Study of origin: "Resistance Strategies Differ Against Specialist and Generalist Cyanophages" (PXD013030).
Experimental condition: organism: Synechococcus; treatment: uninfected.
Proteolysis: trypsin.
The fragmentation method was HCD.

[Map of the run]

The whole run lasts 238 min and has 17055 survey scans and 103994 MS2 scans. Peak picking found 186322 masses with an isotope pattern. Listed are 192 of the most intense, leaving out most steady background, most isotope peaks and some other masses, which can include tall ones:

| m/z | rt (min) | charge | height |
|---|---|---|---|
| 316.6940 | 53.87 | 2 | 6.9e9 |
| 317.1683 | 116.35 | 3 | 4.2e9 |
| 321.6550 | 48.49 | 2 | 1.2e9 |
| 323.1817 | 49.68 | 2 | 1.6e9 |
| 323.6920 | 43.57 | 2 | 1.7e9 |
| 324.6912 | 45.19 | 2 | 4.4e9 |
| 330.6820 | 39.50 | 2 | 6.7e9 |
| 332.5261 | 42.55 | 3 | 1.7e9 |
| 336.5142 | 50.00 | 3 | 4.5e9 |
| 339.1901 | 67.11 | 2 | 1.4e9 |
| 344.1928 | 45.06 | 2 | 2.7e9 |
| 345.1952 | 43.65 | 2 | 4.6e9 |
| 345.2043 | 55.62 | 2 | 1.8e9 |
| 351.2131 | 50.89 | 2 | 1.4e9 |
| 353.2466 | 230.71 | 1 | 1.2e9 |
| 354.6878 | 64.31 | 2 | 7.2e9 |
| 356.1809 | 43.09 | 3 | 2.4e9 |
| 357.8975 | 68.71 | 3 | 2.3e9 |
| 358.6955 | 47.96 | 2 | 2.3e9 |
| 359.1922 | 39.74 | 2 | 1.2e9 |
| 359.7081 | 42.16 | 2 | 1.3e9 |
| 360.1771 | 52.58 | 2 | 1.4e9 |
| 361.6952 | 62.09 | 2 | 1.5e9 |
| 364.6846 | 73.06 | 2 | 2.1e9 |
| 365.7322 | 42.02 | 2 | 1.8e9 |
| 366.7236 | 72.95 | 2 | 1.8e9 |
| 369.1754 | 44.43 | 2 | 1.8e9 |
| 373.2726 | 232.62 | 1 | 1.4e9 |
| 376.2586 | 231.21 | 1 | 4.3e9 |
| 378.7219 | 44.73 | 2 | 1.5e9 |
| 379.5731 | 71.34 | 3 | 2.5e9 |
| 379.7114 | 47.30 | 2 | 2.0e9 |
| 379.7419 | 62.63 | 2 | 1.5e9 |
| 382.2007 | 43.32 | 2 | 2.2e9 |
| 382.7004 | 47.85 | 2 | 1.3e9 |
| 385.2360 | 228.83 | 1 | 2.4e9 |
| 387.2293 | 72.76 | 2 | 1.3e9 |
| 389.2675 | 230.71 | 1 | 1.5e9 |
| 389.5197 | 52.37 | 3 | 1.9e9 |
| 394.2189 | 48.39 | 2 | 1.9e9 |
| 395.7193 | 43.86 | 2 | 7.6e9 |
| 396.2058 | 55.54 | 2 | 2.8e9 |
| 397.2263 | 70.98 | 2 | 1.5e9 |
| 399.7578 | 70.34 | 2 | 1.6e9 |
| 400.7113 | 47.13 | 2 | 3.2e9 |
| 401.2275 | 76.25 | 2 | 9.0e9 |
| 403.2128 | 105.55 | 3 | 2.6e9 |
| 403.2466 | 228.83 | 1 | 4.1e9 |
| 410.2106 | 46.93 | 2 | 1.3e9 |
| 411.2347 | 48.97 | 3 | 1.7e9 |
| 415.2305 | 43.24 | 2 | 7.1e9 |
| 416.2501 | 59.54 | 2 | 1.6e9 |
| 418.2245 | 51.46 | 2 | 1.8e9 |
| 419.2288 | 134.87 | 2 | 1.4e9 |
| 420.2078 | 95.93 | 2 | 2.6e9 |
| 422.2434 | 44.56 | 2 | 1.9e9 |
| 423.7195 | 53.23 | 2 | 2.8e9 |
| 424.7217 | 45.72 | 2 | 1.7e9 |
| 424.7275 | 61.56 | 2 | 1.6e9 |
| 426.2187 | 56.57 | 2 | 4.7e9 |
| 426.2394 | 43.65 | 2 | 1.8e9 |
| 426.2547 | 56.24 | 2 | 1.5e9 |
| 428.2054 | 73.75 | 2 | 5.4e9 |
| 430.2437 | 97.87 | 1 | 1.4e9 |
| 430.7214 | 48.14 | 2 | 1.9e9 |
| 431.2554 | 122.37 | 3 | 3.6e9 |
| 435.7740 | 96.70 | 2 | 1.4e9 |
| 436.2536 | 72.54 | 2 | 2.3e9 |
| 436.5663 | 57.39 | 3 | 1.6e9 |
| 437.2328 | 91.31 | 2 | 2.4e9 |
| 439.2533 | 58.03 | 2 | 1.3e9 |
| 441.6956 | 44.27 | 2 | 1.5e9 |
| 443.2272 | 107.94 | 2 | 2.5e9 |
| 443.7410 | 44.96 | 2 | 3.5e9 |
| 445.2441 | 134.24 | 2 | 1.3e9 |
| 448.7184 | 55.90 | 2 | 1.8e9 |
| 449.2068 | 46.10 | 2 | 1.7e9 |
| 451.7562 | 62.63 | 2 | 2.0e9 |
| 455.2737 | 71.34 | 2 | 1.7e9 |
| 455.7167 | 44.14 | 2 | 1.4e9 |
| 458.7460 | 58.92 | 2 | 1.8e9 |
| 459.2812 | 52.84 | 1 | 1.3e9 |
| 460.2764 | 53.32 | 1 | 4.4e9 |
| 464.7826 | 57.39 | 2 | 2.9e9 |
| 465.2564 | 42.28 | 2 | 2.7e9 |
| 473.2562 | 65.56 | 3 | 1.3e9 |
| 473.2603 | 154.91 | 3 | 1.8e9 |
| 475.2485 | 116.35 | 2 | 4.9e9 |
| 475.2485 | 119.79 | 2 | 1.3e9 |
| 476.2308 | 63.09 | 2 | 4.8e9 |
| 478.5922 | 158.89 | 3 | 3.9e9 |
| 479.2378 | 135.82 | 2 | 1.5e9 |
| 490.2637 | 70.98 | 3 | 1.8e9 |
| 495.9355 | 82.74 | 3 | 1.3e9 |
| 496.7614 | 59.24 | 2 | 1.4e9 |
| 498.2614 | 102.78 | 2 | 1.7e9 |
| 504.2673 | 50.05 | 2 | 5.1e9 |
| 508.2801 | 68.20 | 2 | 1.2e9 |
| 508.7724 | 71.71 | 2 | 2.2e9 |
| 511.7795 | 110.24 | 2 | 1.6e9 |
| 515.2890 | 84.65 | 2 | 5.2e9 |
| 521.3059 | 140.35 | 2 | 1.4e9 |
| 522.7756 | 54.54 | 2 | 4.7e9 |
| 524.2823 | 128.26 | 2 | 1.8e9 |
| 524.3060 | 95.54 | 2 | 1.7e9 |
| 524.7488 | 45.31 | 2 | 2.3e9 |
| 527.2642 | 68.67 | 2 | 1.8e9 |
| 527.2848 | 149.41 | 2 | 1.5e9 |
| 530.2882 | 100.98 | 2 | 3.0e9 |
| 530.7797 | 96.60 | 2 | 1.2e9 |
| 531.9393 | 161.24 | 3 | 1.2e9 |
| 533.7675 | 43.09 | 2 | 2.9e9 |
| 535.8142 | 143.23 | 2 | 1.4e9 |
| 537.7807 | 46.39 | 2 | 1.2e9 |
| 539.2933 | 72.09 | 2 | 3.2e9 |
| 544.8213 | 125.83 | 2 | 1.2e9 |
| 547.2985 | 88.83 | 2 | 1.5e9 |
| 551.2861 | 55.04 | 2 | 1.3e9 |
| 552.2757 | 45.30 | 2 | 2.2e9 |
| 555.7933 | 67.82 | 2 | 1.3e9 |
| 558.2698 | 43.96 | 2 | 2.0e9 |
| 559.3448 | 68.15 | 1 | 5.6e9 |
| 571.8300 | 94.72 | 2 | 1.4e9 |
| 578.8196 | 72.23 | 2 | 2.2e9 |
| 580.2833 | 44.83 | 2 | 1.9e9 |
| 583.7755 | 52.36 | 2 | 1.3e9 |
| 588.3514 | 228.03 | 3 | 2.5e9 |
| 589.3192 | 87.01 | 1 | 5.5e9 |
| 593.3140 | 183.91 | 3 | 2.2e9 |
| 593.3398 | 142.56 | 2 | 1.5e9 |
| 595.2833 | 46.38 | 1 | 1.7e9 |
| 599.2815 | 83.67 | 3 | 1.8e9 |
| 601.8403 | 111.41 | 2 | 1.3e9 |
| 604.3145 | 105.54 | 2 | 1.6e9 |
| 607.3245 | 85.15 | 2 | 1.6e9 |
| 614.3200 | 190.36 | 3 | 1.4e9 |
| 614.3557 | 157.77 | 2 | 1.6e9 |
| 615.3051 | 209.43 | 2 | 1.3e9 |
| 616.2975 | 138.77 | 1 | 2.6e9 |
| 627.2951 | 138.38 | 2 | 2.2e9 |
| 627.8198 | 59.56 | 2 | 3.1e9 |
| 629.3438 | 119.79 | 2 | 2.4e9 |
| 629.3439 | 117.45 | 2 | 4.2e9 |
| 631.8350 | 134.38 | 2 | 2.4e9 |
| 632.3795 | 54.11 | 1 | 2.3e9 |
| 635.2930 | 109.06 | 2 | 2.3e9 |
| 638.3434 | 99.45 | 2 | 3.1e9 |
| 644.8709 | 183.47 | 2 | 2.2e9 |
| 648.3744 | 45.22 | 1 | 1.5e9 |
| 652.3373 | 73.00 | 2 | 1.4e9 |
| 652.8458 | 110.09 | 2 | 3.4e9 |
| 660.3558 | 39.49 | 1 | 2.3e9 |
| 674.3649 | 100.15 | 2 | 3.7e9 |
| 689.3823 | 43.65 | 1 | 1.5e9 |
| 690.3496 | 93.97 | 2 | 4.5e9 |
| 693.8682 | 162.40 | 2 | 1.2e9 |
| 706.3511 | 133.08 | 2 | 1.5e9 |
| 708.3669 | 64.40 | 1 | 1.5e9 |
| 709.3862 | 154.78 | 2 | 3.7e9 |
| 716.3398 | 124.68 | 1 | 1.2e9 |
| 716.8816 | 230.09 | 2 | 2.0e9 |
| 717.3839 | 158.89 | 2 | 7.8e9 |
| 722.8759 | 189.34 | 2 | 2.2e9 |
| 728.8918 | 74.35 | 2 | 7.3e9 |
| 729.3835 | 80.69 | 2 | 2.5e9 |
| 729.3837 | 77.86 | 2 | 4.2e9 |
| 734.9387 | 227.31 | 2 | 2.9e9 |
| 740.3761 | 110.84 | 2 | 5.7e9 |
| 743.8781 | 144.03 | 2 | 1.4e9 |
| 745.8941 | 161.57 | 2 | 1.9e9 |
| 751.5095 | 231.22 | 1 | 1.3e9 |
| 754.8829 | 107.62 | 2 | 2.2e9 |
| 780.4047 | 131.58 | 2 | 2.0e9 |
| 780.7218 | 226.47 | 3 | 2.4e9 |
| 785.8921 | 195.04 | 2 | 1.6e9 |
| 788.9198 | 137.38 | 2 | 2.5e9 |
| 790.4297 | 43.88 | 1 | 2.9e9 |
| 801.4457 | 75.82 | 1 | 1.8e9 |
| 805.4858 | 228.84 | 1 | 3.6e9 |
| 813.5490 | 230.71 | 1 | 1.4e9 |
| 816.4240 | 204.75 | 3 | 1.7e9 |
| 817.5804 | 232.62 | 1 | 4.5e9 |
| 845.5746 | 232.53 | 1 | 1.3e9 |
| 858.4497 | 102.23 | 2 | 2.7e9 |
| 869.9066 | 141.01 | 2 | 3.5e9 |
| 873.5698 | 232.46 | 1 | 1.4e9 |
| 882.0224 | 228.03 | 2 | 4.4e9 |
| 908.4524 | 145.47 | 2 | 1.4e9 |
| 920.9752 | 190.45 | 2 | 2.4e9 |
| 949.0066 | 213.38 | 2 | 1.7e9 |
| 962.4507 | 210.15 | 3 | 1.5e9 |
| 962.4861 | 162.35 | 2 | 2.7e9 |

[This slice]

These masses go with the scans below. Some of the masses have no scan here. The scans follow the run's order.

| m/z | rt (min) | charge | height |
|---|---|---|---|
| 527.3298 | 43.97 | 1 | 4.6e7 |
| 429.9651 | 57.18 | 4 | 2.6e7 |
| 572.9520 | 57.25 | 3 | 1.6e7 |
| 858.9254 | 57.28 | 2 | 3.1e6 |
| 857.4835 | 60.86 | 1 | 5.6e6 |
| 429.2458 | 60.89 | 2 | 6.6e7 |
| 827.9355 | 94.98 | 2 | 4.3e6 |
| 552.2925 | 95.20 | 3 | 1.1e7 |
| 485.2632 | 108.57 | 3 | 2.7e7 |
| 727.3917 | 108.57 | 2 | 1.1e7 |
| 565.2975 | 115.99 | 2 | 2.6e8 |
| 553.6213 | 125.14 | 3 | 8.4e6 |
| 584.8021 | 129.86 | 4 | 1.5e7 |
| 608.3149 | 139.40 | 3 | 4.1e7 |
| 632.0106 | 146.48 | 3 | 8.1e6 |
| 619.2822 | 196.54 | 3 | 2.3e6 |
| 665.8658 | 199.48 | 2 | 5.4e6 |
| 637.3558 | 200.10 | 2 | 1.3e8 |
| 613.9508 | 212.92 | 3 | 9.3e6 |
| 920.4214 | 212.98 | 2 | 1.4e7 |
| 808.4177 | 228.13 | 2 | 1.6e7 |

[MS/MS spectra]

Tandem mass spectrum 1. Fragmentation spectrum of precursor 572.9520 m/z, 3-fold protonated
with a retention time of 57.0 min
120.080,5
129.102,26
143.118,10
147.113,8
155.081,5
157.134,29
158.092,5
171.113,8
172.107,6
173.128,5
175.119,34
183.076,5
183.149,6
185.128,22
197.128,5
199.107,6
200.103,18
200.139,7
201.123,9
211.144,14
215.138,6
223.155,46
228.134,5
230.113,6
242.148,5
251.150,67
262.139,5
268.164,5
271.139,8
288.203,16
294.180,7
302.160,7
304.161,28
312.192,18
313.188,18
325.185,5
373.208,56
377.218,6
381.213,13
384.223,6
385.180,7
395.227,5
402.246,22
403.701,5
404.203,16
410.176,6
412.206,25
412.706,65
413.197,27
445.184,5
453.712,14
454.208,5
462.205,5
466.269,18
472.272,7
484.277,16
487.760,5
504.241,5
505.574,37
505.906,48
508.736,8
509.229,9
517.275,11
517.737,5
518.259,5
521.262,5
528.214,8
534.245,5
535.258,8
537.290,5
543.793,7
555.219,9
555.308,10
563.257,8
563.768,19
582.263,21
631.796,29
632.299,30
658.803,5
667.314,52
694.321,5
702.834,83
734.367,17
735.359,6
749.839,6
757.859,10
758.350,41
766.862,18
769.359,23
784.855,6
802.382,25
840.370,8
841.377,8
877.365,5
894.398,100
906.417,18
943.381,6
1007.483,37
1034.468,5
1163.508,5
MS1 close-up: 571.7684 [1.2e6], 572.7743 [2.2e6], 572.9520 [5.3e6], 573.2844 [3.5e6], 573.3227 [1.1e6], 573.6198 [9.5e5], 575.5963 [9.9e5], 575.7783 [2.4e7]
Top candidate: LAQAAVEQHHDDGGIR [99%]
Peaks accounted for:
y13(2+)	702.834
y12(2+)	667.314
y14-17(2+)	758.350
y1	175.119
y6	632.299
y11(2+)	631.796
a2	157.134
y15(2+)	802.382
y7	769.359
b2	185.128
y4	402.246
y10(2+)	582.263
y8	906.417
y14(2+)	766.862
b3	313.188
y2	288.203
y8(2+)	453.712
y5	517.275
y14-18(2+)	757.859
y9-17(2+)	509.229
y9-18(2+)	508.736
int(AQA)	271.139
y15(3+)	535.258
y7(2+)	385.180
b4	384.223
int(AAV)	242.148
y1-17	158.092
y10	1163.508
y13-17(2+)	694.321
y9(2+)	517.737
y12-17(2+)	658.803
y9	1034.468
int(GGI)	228.134

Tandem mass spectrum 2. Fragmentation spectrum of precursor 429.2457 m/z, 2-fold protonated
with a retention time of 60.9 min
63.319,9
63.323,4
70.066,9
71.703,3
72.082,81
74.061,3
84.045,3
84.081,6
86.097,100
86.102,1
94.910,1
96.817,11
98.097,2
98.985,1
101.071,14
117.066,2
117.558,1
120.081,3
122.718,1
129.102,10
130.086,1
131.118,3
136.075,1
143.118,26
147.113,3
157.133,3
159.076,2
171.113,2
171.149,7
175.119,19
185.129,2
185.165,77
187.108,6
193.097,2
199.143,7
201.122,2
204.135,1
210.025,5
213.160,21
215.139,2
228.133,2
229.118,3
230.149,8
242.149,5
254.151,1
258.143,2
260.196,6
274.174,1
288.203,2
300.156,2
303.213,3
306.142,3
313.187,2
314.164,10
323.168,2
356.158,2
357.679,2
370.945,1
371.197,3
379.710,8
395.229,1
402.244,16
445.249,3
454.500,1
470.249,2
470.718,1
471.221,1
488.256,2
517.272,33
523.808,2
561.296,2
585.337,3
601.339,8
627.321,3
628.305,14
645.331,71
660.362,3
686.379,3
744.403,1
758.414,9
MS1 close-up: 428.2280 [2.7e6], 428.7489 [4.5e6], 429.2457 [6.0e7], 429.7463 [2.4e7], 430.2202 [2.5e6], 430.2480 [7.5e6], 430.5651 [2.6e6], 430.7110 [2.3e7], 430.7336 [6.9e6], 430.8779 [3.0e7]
Top candidate: VLQDNLR [99%]
Peaks accounted for:
immonium L/I	86.097
immonium V	72.082
a2	185.165
y5	645.331
y4	517.272
b2	213.160
y1	175.119
y3	402.244
immonium Q	101.071
y5-17	628.305
y5-18(2+)	314.164
y6	758.414
y6(2+)	379.710
int(LQ)	242.149
immonium Q-17	84.045
y6-17(2+)	371.197
y5-18	627.321
int(NL)	228.133
y5(2+)	323.168
y2	288.203
int(LQDN)	471.221

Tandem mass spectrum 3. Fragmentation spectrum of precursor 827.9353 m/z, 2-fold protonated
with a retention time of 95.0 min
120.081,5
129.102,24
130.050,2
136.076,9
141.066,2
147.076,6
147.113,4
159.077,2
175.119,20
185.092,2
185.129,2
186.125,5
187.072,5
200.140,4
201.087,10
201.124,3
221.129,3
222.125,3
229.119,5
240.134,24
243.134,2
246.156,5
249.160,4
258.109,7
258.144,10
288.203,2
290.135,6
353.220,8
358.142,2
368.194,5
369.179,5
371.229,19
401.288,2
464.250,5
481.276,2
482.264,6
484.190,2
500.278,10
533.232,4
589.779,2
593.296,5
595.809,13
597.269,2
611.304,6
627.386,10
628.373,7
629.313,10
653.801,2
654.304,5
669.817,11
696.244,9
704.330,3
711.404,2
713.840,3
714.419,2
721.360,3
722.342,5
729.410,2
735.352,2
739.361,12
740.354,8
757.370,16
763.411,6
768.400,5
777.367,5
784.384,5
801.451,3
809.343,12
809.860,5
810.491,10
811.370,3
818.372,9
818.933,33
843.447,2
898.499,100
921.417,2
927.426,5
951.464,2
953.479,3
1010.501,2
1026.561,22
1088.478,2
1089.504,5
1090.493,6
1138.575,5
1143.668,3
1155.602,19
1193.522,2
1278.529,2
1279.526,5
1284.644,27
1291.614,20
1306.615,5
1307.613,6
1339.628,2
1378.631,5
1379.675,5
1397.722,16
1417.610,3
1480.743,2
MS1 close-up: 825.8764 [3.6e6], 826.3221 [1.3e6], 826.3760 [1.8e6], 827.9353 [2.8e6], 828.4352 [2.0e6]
Top candidate: EKIEEQPSSPELIR [99%]
Peaks accounted for:
y8	898.499
precursor-18(2+)	818.933
y11	1284.644
b2-18	240.134
y9	1026.561
y1	175.119
y10	1155.602
b3	371.229
y12	1397.722
b6	757.370
b6-18	739.361
b5	629.313
b4	500.278
b2	258.144
y5	627.386
b3-18	353.220
b6-17	740.354
int(EQ)	258.109
b5-18	611.304
b4-18	482.264
y13(2+)	763.411
int(PSSP)	369.179
y10-17	1138.575
y7	801.451
y6	714.419
int(PS)	185.092
y2	288.203
b13	1480.743
int(IE)	243.134
y3	401.288

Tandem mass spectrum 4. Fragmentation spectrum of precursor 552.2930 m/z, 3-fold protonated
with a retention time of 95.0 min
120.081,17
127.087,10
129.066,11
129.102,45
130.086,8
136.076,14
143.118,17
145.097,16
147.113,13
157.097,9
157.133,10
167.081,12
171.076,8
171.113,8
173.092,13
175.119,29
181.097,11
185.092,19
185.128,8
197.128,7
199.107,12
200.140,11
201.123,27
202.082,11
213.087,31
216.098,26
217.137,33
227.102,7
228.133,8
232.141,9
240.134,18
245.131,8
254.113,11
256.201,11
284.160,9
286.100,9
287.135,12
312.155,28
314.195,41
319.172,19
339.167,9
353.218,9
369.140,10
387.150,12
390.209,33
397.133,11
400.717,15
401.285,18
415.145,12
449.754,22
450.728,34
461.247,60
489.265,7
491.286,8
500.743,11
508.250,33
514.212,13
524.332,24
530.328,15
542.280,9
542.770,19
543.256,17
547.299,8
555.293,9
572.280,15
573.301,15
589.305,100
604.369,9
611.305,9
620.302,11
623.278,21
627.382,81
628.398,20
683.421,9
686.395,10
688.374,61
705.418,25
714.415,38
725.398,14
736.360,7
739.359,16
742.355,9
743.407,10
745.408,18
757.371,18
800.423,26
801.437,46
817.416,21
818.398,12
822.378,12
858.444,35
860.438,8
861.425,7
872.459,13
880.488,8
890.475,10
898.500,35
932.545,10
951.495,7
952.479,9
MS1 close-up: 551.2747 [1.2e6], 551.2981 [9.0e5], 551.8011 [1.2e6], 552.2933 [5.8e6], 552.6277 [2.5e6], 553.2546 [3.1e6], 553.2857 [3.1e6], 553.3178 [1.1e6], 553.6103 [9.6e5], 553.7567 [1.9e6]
Same neutral mass as scan 3, in a different charge state and at about the same time. The peaks in common include scan 3's b6, y1, y3, y5, y6, y7 and y8.
Top candidate: EKIEEQPSSPELIR [99%]
Peaks accounted for:
y5	627.382
y7	801.437
y5(2+)	314.195
y6	714.415
y8	898.500
y1	175.119
y8(2+)	449.754
b6	757.371
y3	401.285
b2-18	240.134
b6-18	739.359
y4	530.328
int(EEQ)	387.150
int(EEQ-18)	369.140
b5-18	611.305
b3-18	353.218
y8-18	880.488

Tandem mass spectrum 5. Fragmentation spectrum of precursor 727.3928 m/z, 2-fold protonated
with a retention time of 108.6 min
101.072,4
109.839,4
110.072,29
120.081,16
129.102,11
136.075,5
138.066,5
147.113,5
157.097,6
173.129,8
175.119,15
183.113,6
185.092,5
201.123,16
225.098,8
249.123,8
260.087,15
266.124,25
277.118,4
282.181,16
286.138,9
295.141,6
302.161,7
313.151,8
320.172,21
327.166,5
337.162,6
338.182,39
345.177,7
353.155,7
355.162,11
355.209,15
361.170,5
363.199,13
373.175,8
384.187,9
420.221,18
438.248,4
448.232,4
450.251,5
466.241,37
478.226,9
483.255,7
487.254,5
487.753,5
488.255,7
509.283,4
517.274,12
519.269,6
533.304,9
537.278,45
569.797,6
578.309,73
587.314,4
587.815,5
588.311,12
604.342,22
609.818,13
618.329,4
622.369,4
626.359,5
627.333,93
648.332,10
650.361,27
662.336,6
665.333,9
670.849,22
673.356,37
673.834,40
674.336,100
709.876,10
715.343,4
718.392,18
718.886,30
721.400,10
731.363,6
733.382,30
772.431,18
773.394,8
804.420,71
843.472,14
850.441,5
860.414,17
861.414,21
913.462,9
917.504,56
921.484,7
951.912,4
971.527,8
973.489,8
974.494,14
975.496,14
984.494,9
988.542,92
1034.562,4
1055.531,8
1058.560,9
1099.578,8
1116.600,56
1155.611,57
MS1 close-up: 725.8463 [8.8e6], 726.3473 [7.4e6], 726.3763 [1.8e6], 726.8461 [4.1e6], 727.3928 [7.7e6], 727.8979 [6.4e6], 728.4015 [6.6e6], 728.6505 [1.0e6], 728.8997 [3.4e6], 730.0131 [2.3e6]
Top candidate: LSHQAIAEAIGSTR [99%]
Peaks accounted for:
y12(2+)	627.333
y10	988.542
y8	804.420
y9	917.504
y11	1116.600
b5	537.278
b3	338.182
b4	466.241
y7	733.382
immonium H	110.072
b6	650.361
int(HQ)	266.124
y13(2+)	670.849
y6	604.342
b3-18	320.172
precursor-18(2+)	718.392
y4	420.221
b2	201.123
y1	175.119
y3	363.199
b7	721.400
y5	533.304
y11-17	1099.578
a2	173.129
int(SH)	225.098
int(SHQ)	353.155
b9	921.484
y13-17(2+)	662.336
b2-18	183.113
b5-18	519.269
int(HQA)	337.162
b8	850.441
y9-18(2+)	450.251
a4	438.248
y6-17	587.314
immonium Q	101.072
a5	509.283
a6	622.369
y12-18(2+)	618.329
b4-18	448.232
b10	1034.562

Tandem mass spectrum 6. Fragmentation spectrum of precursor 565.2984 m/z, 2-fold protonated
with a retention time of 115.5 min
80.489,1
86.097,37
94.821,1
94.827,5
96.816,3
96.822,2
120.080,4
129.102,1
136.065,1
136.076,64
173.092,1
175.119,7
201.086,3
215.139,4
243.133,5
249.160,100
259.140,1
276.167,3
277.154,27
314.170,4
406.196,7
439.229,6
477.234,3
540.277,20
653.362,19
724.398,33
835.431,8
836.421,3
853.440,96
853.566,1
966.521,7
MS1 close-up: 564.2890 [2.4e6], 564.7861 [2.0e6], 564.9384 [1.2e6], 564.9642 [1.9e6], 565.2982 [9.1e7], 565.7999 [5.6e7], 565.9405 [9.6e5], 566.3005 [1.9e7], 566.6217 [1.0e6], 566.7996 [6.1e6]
Top candidate: unidentified

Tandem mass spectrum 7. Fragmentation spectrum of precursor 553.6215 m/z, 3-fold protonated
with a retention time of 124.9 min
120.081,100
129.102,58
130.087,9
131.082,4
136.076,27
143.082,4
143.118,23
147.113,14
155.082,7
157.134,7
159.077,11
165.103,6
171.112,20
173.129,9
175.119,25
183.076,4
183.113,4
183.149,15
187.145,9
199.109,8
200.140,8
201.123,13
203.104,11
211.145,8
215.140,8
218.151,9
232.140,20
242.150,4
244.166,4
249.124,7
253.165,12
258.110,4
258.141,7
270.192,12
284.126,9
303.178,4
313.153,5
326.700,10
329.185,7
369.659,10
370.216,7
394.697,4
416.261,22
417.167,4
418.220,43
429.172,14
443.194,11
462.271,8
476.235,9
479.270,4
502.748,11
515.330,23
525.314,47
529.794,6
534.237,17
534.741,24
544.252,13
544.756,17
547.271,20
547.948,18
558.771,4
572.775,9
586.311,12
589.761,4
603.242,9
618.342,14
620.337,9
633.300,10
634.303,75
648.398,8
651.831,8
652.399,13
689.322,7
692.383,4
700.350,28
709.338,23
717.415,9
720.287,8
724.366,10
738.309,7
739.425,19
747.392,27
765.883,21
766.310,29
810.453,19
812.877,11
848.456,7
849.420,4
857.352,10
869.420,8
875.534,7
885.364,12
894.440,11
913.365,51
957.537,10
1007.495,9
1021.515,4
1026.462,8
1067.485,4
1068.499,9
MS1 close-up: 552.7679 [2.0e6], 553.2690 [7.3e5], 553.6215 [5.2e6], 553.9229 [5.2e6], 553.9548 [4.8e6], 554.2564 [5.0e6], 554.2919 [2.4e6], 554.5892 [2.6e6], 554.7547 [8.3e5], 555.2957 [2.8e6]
Top candidate: KLDDETFASHVLQR [99%]
Peaks accounted for:
immonium F	120.081
y1	175.119
y12(2+)	709.338
y4	515.330
y3	416.261
y13(2+)	765.883
y7	810.453
y6	739.425
precursor-17(3+)	547.948
y5	652.399
y8	957.537
y5(2+)	326.700
b10(2+)	572.775
y11(2+)	651.831
y6(2+)	370.216
y9(2+)	529.794
y2	303.178
y8(2+)	479.270
Likely interfering peptide: DTDRDYFLSAEEAK/3 at m/z 553.92, with y1 147.113, y2 218.151, y4 476.235, y5 547.271, b5 603.242, y6 634.303, y7 747.392, b8 1026.462

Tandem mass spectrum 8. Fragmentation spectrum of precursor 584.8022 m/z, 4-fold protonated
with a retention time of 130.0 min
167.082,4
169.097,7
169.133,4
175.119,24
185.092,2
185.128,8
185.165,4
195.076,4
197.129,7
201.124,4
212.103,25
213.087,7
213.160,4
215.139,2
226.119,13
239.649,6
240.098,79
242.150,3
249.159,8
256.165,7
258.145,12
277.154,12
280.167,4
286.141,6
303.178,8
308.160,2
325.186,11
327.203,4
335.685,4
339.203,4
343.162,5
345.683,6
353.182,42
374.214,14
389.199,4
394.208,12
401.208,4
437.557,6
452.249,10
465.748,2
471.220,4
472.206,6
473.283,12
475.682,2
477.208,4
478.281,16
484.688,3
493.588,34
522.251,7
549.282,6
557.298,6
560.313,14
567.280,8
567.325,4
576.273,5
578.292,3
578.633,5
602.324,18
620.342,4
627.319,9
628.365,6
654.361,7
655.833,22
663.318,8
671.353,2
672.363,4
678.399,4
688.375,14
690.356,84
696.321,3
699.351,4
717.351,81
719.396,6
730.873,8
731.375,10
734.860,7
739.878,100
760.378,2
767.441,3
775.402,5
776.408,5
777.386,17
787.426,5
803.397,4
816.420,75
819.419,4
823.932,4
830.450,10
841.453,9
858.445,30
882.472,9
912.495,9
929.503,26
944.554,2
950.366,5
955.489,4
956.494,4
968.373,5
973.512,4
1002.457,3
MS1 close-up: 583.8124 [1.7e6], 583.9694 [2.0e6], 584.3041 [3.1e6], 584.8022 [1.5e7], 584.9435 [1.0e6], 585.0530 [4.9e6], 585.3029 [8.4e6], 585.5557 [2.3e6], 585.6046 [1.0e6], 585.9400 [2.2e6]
Top candidate: [Gln->pyro-Glu]-QRPLPDPAPAGPIHSPEDFRR [99%]
Peaks accounted for:
y13(2+)	739.878
b6	690.356
y13(3+)	493.588
b8	858.445
y1	175.119
y11(2+)	655.833
b4	478.281
int(PAG)	226.119
b7(2+)	394.208
y13-17(2+)	731.375
a8	830.450
y10(2+)	627.319
y13-18(2+)	730.873
y8(2+)	522.251
b6(2+)	345.683
y11(3+)	437.557
y3(2+)	239.649
y14(2+)	775.402
y15(2+)	823.932
b9 iso1	956.494
y6-18(2+)	401.208
y6	819.419
b9	955.489
int(AGPI)	339.203

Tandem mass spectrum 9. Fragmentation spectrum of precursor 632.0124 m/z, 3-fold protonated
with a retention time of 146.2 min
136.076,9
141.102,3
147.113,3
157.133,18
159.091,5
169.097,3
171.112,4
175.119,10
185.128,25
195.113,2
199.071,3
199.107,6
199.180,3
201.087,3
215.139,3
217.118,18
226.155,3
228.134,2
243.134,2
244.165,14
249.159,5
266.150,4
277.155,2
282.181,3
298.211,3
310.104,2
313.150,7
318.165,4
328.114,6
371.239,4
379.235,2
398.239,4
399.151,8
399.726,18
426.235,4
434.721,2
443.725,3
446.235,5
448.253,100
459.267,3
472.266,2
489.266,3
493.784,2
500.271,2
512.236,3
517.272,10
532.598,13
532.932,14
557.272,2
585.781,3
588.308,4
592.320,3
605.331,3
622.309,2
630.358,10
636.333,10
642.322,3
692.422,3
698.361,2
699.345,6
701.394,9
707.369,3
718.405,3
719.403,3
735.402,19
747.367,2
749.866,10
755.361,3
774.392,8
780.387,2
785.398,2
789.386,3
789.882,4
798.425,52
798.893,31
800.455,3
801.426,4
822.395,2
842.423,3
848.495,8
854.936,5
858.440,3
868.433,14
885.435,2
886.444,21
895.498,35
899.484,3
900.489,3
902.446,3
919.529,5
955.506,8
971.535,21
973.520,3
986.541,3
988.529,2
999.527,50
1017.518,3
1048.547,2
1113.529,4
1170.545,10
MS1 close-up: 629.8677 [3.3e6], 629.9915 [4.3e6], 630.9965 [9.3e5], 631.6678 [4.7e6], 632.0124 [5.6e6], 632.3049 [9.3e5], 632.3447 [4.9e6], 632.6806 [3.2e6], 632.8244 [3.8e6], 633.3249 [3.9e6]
Top candidate: AIMRPESTLPPALAAAER [99%]
Peaks accounted for:
y9(2+)	448.253
b9	999.527
y9	895.498
b2	185.128
a9	971.535
b8	886.444
a2	157.133
y8(2+)	399.726
b8-18	868.433
y5	517.272
y1	175.119
y6	630.358
y7	701.394
y4	446.235
int(PPA)	266.150
int(AE)	201.087
int(PA)	169.097
int(PA-28)	141.102
int(TL)	215.139
int(PAL)	282.181
b8(2+)	443.725
b9(2+)	500.271
int(LPPA)	379.235
b7	785.398
b8-18(2+)	434.721
b4	472.266
int(PP)	195.113
b6	698.361
Likely interfering peptide: ESEAIVFNLDK/2 at m/z 632.82, with y1 147.113, y4 489.266, y5 636.333, y6 735.402, y8 919.529

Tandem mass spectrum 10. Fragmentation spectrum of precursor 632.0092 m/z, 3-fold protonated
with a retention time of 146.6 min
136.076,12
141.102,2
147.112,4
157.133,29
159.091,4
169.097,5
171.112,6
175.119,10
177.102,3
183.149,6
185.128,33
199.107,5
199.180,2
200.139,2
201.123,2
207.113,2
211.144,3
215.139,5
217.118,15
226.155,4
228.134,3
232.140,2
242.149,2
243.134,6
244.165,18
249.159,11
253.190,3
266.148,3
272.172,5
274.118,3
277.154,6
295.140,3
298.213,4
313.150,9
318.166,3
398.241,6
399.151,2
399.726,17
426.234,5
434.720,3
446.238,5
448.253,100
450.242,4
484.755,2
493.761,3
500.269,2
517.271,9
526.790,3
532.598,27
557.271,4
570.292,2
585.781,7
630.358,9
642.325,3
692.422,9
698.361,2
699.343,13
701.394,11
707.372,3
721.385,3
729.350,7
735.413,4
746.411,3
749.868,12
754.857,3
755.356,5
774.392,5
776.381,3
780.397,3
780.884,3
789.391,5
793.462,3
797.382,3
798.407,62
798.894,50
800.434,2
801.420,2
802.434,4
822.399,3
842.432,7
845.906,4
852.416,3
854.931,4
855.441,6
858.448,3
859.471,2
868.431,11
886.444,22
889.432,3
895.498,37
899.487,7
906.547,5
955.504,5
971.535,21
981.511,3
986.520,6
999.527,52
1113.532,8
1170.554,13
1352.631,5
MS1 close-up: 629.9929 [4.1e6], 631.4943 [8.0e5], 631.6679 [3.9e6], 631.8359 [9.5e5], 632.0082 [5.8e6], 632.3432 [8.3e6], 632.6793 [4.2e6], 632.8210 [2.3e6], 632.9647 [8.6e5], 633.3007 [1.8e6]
Same precursor as scan 9 and at about the same time. Recurring here: scan 9's y1, y4, y5, y6, y7, y8(2+), y9 and y9(2+).
Top candidate: AIMRPESTLPPALAAAER [99%]
Peaks accounted for:
y9(2+)	448.253
b9	999.527
y9	895.498
b2	185.128
a2	157.133
b8	886.444
a9	971.535
y8(2+)	399.726
b8-18	868.431
y7	701.394
y1	175.119
y6	630.358
y5	517.271
y4	446.238
int(PPA)	266.148
b9-18	981.511
b8-18(2+)	434.720
a8	858.448
b6	698.361
b9(2+)	500.269

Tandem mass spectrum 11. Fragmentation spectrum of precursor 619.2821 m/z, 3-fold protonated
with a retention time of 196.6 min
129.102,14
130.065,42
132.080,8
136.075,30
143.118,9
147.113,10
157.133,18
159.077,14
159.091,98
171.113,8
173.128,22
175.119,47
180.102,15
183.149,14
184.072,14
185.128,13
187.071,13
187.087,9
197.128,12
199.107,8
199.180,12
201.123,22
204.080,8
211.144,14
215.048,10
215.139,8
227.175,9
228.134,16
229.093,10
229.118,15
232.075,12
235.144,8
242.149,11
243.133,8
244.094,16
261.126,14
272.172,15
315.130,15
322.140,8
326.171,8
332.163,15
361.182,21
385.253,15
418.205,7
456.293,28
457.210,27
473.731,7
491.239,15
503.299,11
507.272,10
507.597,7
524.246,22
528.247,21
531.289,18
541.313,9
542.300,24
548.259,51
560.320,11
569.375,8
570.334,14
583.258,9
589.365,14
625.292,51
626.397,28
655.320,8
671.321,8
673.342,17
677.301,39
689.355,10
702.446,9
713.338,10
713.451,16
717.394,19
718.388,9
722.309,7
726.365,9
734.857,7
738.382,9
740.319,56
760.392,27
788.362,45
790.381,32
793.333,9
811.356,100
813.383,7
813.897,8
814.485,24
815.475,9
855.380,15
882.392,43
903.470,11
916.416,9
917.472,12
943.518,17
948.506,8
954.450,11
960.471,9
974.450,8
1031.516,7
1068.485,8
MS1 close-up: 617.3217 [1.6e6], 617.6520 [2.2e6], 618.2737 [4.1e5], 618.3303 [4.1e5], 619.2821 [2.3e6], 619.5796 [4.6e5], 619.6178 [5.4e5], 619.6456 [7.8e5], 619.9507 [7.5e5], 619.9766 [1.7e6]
Top candidate: LM[Oxidation]APLMDWAADTYGER [99%]
Peaks accounted for:
y7	811.356
immonium W	159.091
y6	740.319
y5	625.292
y1	175.119
b7	788.362
y8	882.392
immonium Y	136.075
int(PLMD)	457.210
b5	542.300
y4	524.246
y3	361.182
b6	673.342
b3	332.163
b2	261.126
b2-64	197.128
b8	974.450
int(TYG)	322.140
y6-18	722.309

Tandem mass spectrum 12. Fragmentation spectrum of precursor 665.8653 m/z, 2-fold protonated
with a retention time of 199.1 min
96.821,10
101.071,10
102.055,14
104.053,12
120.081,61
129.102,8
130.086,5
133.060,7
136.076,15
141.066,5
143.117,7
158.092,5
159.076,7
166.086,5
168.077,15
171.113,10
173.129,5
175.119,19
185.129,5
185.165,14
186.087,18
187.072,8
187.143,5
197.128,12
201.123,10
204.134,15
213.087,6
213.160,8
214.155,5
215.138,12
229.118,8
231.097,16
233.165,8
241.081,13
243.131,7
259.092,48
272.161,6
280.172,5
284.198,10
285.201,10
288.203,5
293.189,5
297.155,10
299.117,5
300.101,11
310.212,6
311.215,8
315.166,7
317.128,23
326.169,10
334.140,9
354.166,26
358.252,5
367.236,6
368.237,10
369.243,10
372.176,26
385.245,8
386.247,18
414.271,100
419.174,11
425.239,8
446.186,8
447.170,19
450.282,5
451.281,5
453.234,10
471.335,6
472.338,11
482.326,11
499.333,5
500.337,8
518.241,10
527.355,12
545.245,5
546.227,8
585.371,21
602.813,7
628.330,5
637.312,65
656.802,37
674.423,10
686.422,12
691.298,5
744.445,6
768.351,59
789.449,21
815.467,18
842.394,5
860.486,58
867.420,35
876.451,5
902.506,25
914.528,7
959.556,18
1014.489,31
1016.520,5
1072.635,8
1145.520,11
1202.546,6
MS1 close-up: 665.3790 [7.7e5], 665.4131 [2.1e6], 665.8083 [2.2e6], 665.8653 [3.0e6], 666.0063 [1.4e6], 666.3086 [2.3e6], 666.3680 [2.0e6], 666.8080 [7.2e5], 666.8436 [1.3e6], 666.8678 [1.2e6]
Top candidate: no peptide assigned

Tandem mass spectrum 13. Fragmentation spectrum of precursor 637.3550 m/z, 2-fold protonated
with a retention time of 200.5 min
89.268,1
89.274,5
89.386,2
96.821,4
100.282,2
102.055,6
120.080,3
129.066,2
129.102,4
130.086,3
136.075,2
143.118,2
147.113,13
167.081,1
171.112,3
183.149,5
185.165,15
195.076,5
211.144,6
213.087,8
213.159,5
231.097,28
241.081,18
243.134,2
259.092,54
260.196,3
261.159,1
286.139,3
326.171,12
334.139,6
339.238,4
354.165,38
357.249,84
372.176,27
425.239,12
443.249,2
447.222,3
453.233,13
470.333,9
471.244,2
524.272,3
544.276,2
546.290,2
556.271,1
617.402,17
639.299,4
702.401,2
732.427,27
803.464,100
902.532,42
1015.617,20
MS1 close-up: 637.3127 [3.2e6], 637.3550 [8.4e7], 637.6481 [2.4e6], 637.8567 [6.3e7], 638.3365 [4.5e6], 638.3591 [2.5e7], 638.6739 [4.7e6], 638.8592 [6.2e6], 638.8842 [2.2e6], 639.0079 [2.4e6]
Top candidate: EELVADFLPLK [99%]
Peaks accounted for:
y7	803.464
y3	357.249
b2	259.092
y8	902.532
b3-18	354.165
a2	231.097
y6	732.427
b3	372.176
y9	1015.617
b2-18	241.081
y5	617.402
int(LV-28)	185.165
b4-18	453.233
y1	147.113
y4	470.333
int(LP)	211.144
int(ADF)	334.139
a1	102.055
int(LV)	213.159
int(LP-28)	183.149
y1-18	129.102
y3-18	339.238
b6-18	639.299
y2	260.196
int(ADFL)	447.222
immonium F	120.080
y1-17	130.086
int(VAD)	286.139
int(VA)	171.112
b5-18	524.272
b4	471.244
int(EL)	243.134
int(VA-28)	143.118
a4	443.249
int(FL)	261.159

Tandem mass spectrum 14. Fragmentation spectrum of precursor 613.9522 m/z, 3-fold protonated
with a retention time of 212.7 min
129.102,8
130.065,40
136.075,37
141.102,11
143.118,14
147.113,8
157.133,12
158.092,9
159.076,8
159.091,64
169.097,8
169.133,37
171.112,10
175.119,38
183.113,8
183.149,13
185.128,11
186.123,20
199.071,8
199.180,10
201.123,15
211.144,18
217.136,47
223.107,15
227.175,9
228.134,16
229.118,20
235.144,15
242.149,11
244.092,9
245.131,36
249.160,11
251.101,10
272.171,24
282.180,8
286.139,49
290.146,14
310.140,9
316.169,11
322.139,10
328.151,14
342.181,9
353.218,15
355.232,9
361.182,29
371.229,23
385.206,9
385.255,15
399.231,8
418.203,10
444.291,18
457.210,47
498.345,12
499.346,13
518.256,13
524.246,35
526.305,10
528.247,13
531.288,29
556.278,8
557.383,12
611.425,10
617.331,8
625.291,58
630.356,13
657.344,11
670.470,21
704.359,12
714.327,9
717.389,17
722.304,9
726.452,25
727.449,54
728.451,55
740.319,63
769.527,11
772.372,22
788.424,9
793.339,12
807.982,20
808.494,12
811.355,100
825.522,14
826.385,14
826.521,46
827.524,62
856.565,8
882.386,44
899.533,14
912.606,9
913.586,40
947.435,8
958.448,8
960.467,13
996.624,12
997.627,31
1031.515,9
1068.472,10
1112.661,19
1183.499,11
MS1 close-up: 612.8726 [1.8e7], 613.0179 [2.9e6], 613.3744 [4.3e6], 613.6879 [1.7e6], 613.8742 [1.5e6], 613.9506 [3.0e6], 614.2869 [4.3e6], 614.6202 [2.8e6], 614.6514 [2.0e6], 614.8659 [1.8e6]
Compared with scan 11, the neutral mass is about 15.99 Da lighter. The peaks in common include that scan's y1, y3, y4, y5, y6, y7 and y8. Shifted by that mass: that scan's b2 to 245.131, b3 to 316.169, b5 to 526.305, b6 to 657.344, b7 to 772.372.
Top candidate: LMAPLMDWAADTYGER [99%]
Peaks accounted for:
y7	811.355
immonium W	159.091
y6	740.319
y5	625.291
int(PLMD)	457.210
a2	217.136
y8	882.386
y1	175.119
immonium Y	136.075
b2	245.131
y4	524.246
y3	361.182
b7	772.372
y7-18	793.339
b3	316.169
y10	1183.499
b6	657.344
b5	526.305
int(TYG)	322.139
y9	1068.472
int(PLMDWA)	714.327
y1-17	158.092
int(PLM)	342.181
y6-18	722.304
b8	958.448
int(APL)	282.180
Likely interfering peptide: LDGLVDLIIPR/2 at m/z 612.37, with b2 229.118, y2 272.171, b3 286.139, y3 385.255, y5 611.425, y6 726.452, y7 825.522

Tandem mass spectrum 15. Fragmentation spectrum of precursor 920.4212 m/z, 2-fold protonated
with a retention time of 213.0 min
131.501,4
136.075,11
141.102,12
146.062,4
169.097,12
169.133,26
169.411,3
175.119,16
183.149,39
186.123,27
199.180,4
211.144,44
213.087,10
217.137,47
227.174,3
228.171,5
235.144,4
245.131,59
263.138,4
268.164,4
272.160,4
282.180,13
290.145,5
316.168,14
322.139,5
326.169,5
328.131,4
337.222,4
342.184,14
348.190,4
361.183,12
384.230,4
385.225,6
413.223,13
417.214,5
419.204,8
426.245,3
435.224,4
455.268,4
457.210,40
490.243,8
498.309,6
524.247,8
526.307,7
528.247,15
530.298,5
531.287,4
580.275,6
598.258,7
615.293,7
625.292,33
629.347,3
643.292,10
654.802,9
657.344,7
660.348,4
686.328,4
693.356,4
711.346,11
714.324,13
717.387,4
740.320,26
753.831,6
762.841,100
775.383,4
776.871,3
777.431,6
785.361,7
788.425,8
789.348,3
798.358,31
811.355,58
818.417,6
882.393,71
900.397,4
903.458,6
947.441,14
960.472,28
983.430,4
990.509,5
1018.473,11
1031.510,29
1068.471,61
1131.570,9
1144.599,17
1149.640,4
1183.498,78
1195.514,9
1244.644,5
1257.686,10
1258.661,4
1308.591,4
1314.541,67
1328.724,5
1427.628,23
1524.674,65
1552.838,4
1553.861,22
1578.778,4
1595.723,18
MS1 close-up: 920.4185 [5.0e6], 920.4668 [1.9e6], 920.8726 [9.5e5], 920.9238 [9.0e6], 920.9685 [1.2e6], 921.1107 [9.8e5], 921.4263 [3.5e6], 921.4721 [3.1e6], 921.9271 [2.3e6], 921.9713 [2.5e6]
The same neutral mass as scan 14, in a different charge state and at about the same time. Shared peaks include scan 14's y3, y4, y5, y6, y7, y8, y9 and y10.
Top candidate: LMAPLMDWAADTYGER [99%]
Peaks accounted for:
y13(2+)	762.841
y10	1183.498
y8	882.393
y11	1314.541
y13	1524.674
y9	1068.471
b2	245.131
y7	811.355
a2	217.137
int(PL)	211.144
int(PLMD)	457.210
int(PL-28)	183.149
y5	625.292
y14(2+)	798.358
y6	740.320
y12	1427.628
y14	1595.723
y1	175.119
b3	316.168
int(PLM)	342.184
int(APL)	282.180
int(PLMDWA)	714.324
b4	413.223
int(AP-28)	141.102
int(AP)	169.097
y3	361.183
immonium Y	136.075
int(PLMDW)	643.292
y4	524.247
b6	657.344
b5	526.307
a5	498.309
a4	385.225
y13-18(2+)	753.831
int(TYG)	322.139
a6	629.347
y14-18(2+)	789.348

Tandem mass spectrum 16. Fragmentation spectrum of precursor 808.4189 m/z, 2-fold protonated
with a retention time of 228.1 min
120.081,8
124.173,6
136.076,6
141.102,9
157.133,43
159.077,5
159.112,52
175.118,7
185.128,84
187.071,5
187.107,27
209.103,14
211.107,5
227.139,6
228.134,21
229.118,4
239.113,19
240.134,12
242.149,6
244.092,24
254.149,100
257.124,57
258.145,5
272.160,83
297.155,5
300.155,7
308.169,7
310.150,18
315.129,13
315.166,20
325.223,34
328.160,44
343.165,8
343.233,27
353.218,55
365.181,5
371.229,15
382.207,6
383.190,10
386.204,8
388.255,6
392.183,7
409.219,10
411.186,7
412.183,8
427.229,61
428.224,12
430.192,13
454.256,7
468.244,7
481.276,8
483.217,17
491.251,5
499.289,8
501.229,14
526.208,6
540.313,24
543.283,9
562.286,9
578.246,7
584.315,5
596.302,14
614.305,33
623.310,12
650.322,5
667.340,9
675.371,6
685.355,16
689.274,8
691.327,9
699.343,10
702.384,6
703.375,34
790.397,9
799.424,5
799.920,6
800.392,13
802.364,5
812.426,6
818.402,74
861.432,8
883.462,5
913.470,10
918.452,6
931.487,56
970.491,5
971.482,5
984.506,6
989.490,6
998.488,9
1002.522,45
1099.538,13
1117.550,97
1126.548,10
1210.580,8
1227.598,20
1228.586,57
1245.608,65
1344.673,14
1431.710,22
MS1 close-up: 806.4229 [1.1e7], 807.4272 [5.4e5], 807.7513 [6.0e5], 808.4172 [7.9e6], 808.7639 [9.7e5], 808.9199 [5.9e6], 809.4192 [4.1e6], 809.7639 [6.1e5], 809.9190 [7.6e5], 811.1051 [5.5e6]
Top candidate: DLRGTAAVEE[Carbamidomethyl]WRR [25%]; DLRGTAAVE[Carbamidomethyl]EWRR [15%]; something unlisted [60%]
The doubt is over which residue is modified.
Peaks accounted for, taking the likeliest candidate:
y6	931.487
y7	1002.522
y4	703.375
b7	685.355
b10	1099.538
b9	913.470
b7-18	667.340
b5	543.283
y3-18	499.289
y1	175.118
y7-18	984.506
precursor-17(2+)	799.920
precursor-18(2+)	799.424
b2-18	211.107
b2	229.118

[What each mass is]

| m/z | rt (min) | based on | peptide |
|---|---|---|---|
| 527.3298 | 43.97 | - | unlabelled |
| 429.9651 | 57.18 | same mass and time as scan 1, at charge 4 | LAQAAVEQHHDDGGIR |
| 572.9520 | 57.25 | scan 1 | LAQAAVEQHHDDGGIR |
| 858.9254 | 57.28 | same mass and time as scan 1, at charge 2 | LAQAAVEQHHDDGGIR |
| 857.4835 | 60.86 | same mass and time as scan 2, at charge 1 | VLQDNLR |
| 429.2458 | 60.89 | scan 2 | VLQDNLR |
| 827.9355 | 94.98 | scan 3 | EKIEEQPSSPELIR |
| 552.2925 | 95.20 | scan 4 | EKIEEQPSSPELIR |
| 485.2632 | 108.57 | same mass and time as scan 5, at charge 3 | LSHQAIAEAIGSTR |
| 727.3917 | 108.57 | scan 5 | LSHQAIAEAIGSTR |
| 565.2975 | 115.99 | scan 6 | unlabelled |
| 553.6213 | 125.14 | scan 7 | KLDDETFASHVLQR |
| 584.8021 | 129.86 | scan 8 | [Gln->pyro-Glu]-QRPLPDPAPAGPIHSPEDFRR |
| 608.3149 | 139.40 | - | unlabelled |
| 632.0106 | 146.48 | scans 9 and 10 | AIMRPESTLPPALAAAER |
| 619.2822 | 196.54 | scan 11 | LM[Oxidation]APLMDWAADTYGER |
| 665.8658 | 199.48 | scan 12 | unlabelled |
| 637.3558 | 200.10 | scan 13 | EELVADFLPLK |
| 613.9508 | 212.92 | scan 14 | LMAPLMDWAADTYGER |
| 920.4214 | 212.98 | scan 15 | LMAPLMDWAADTYGER |
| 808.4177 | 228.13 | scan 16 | DLRGTAAVEE[Carbamidomethyl]WRR (only a guess) |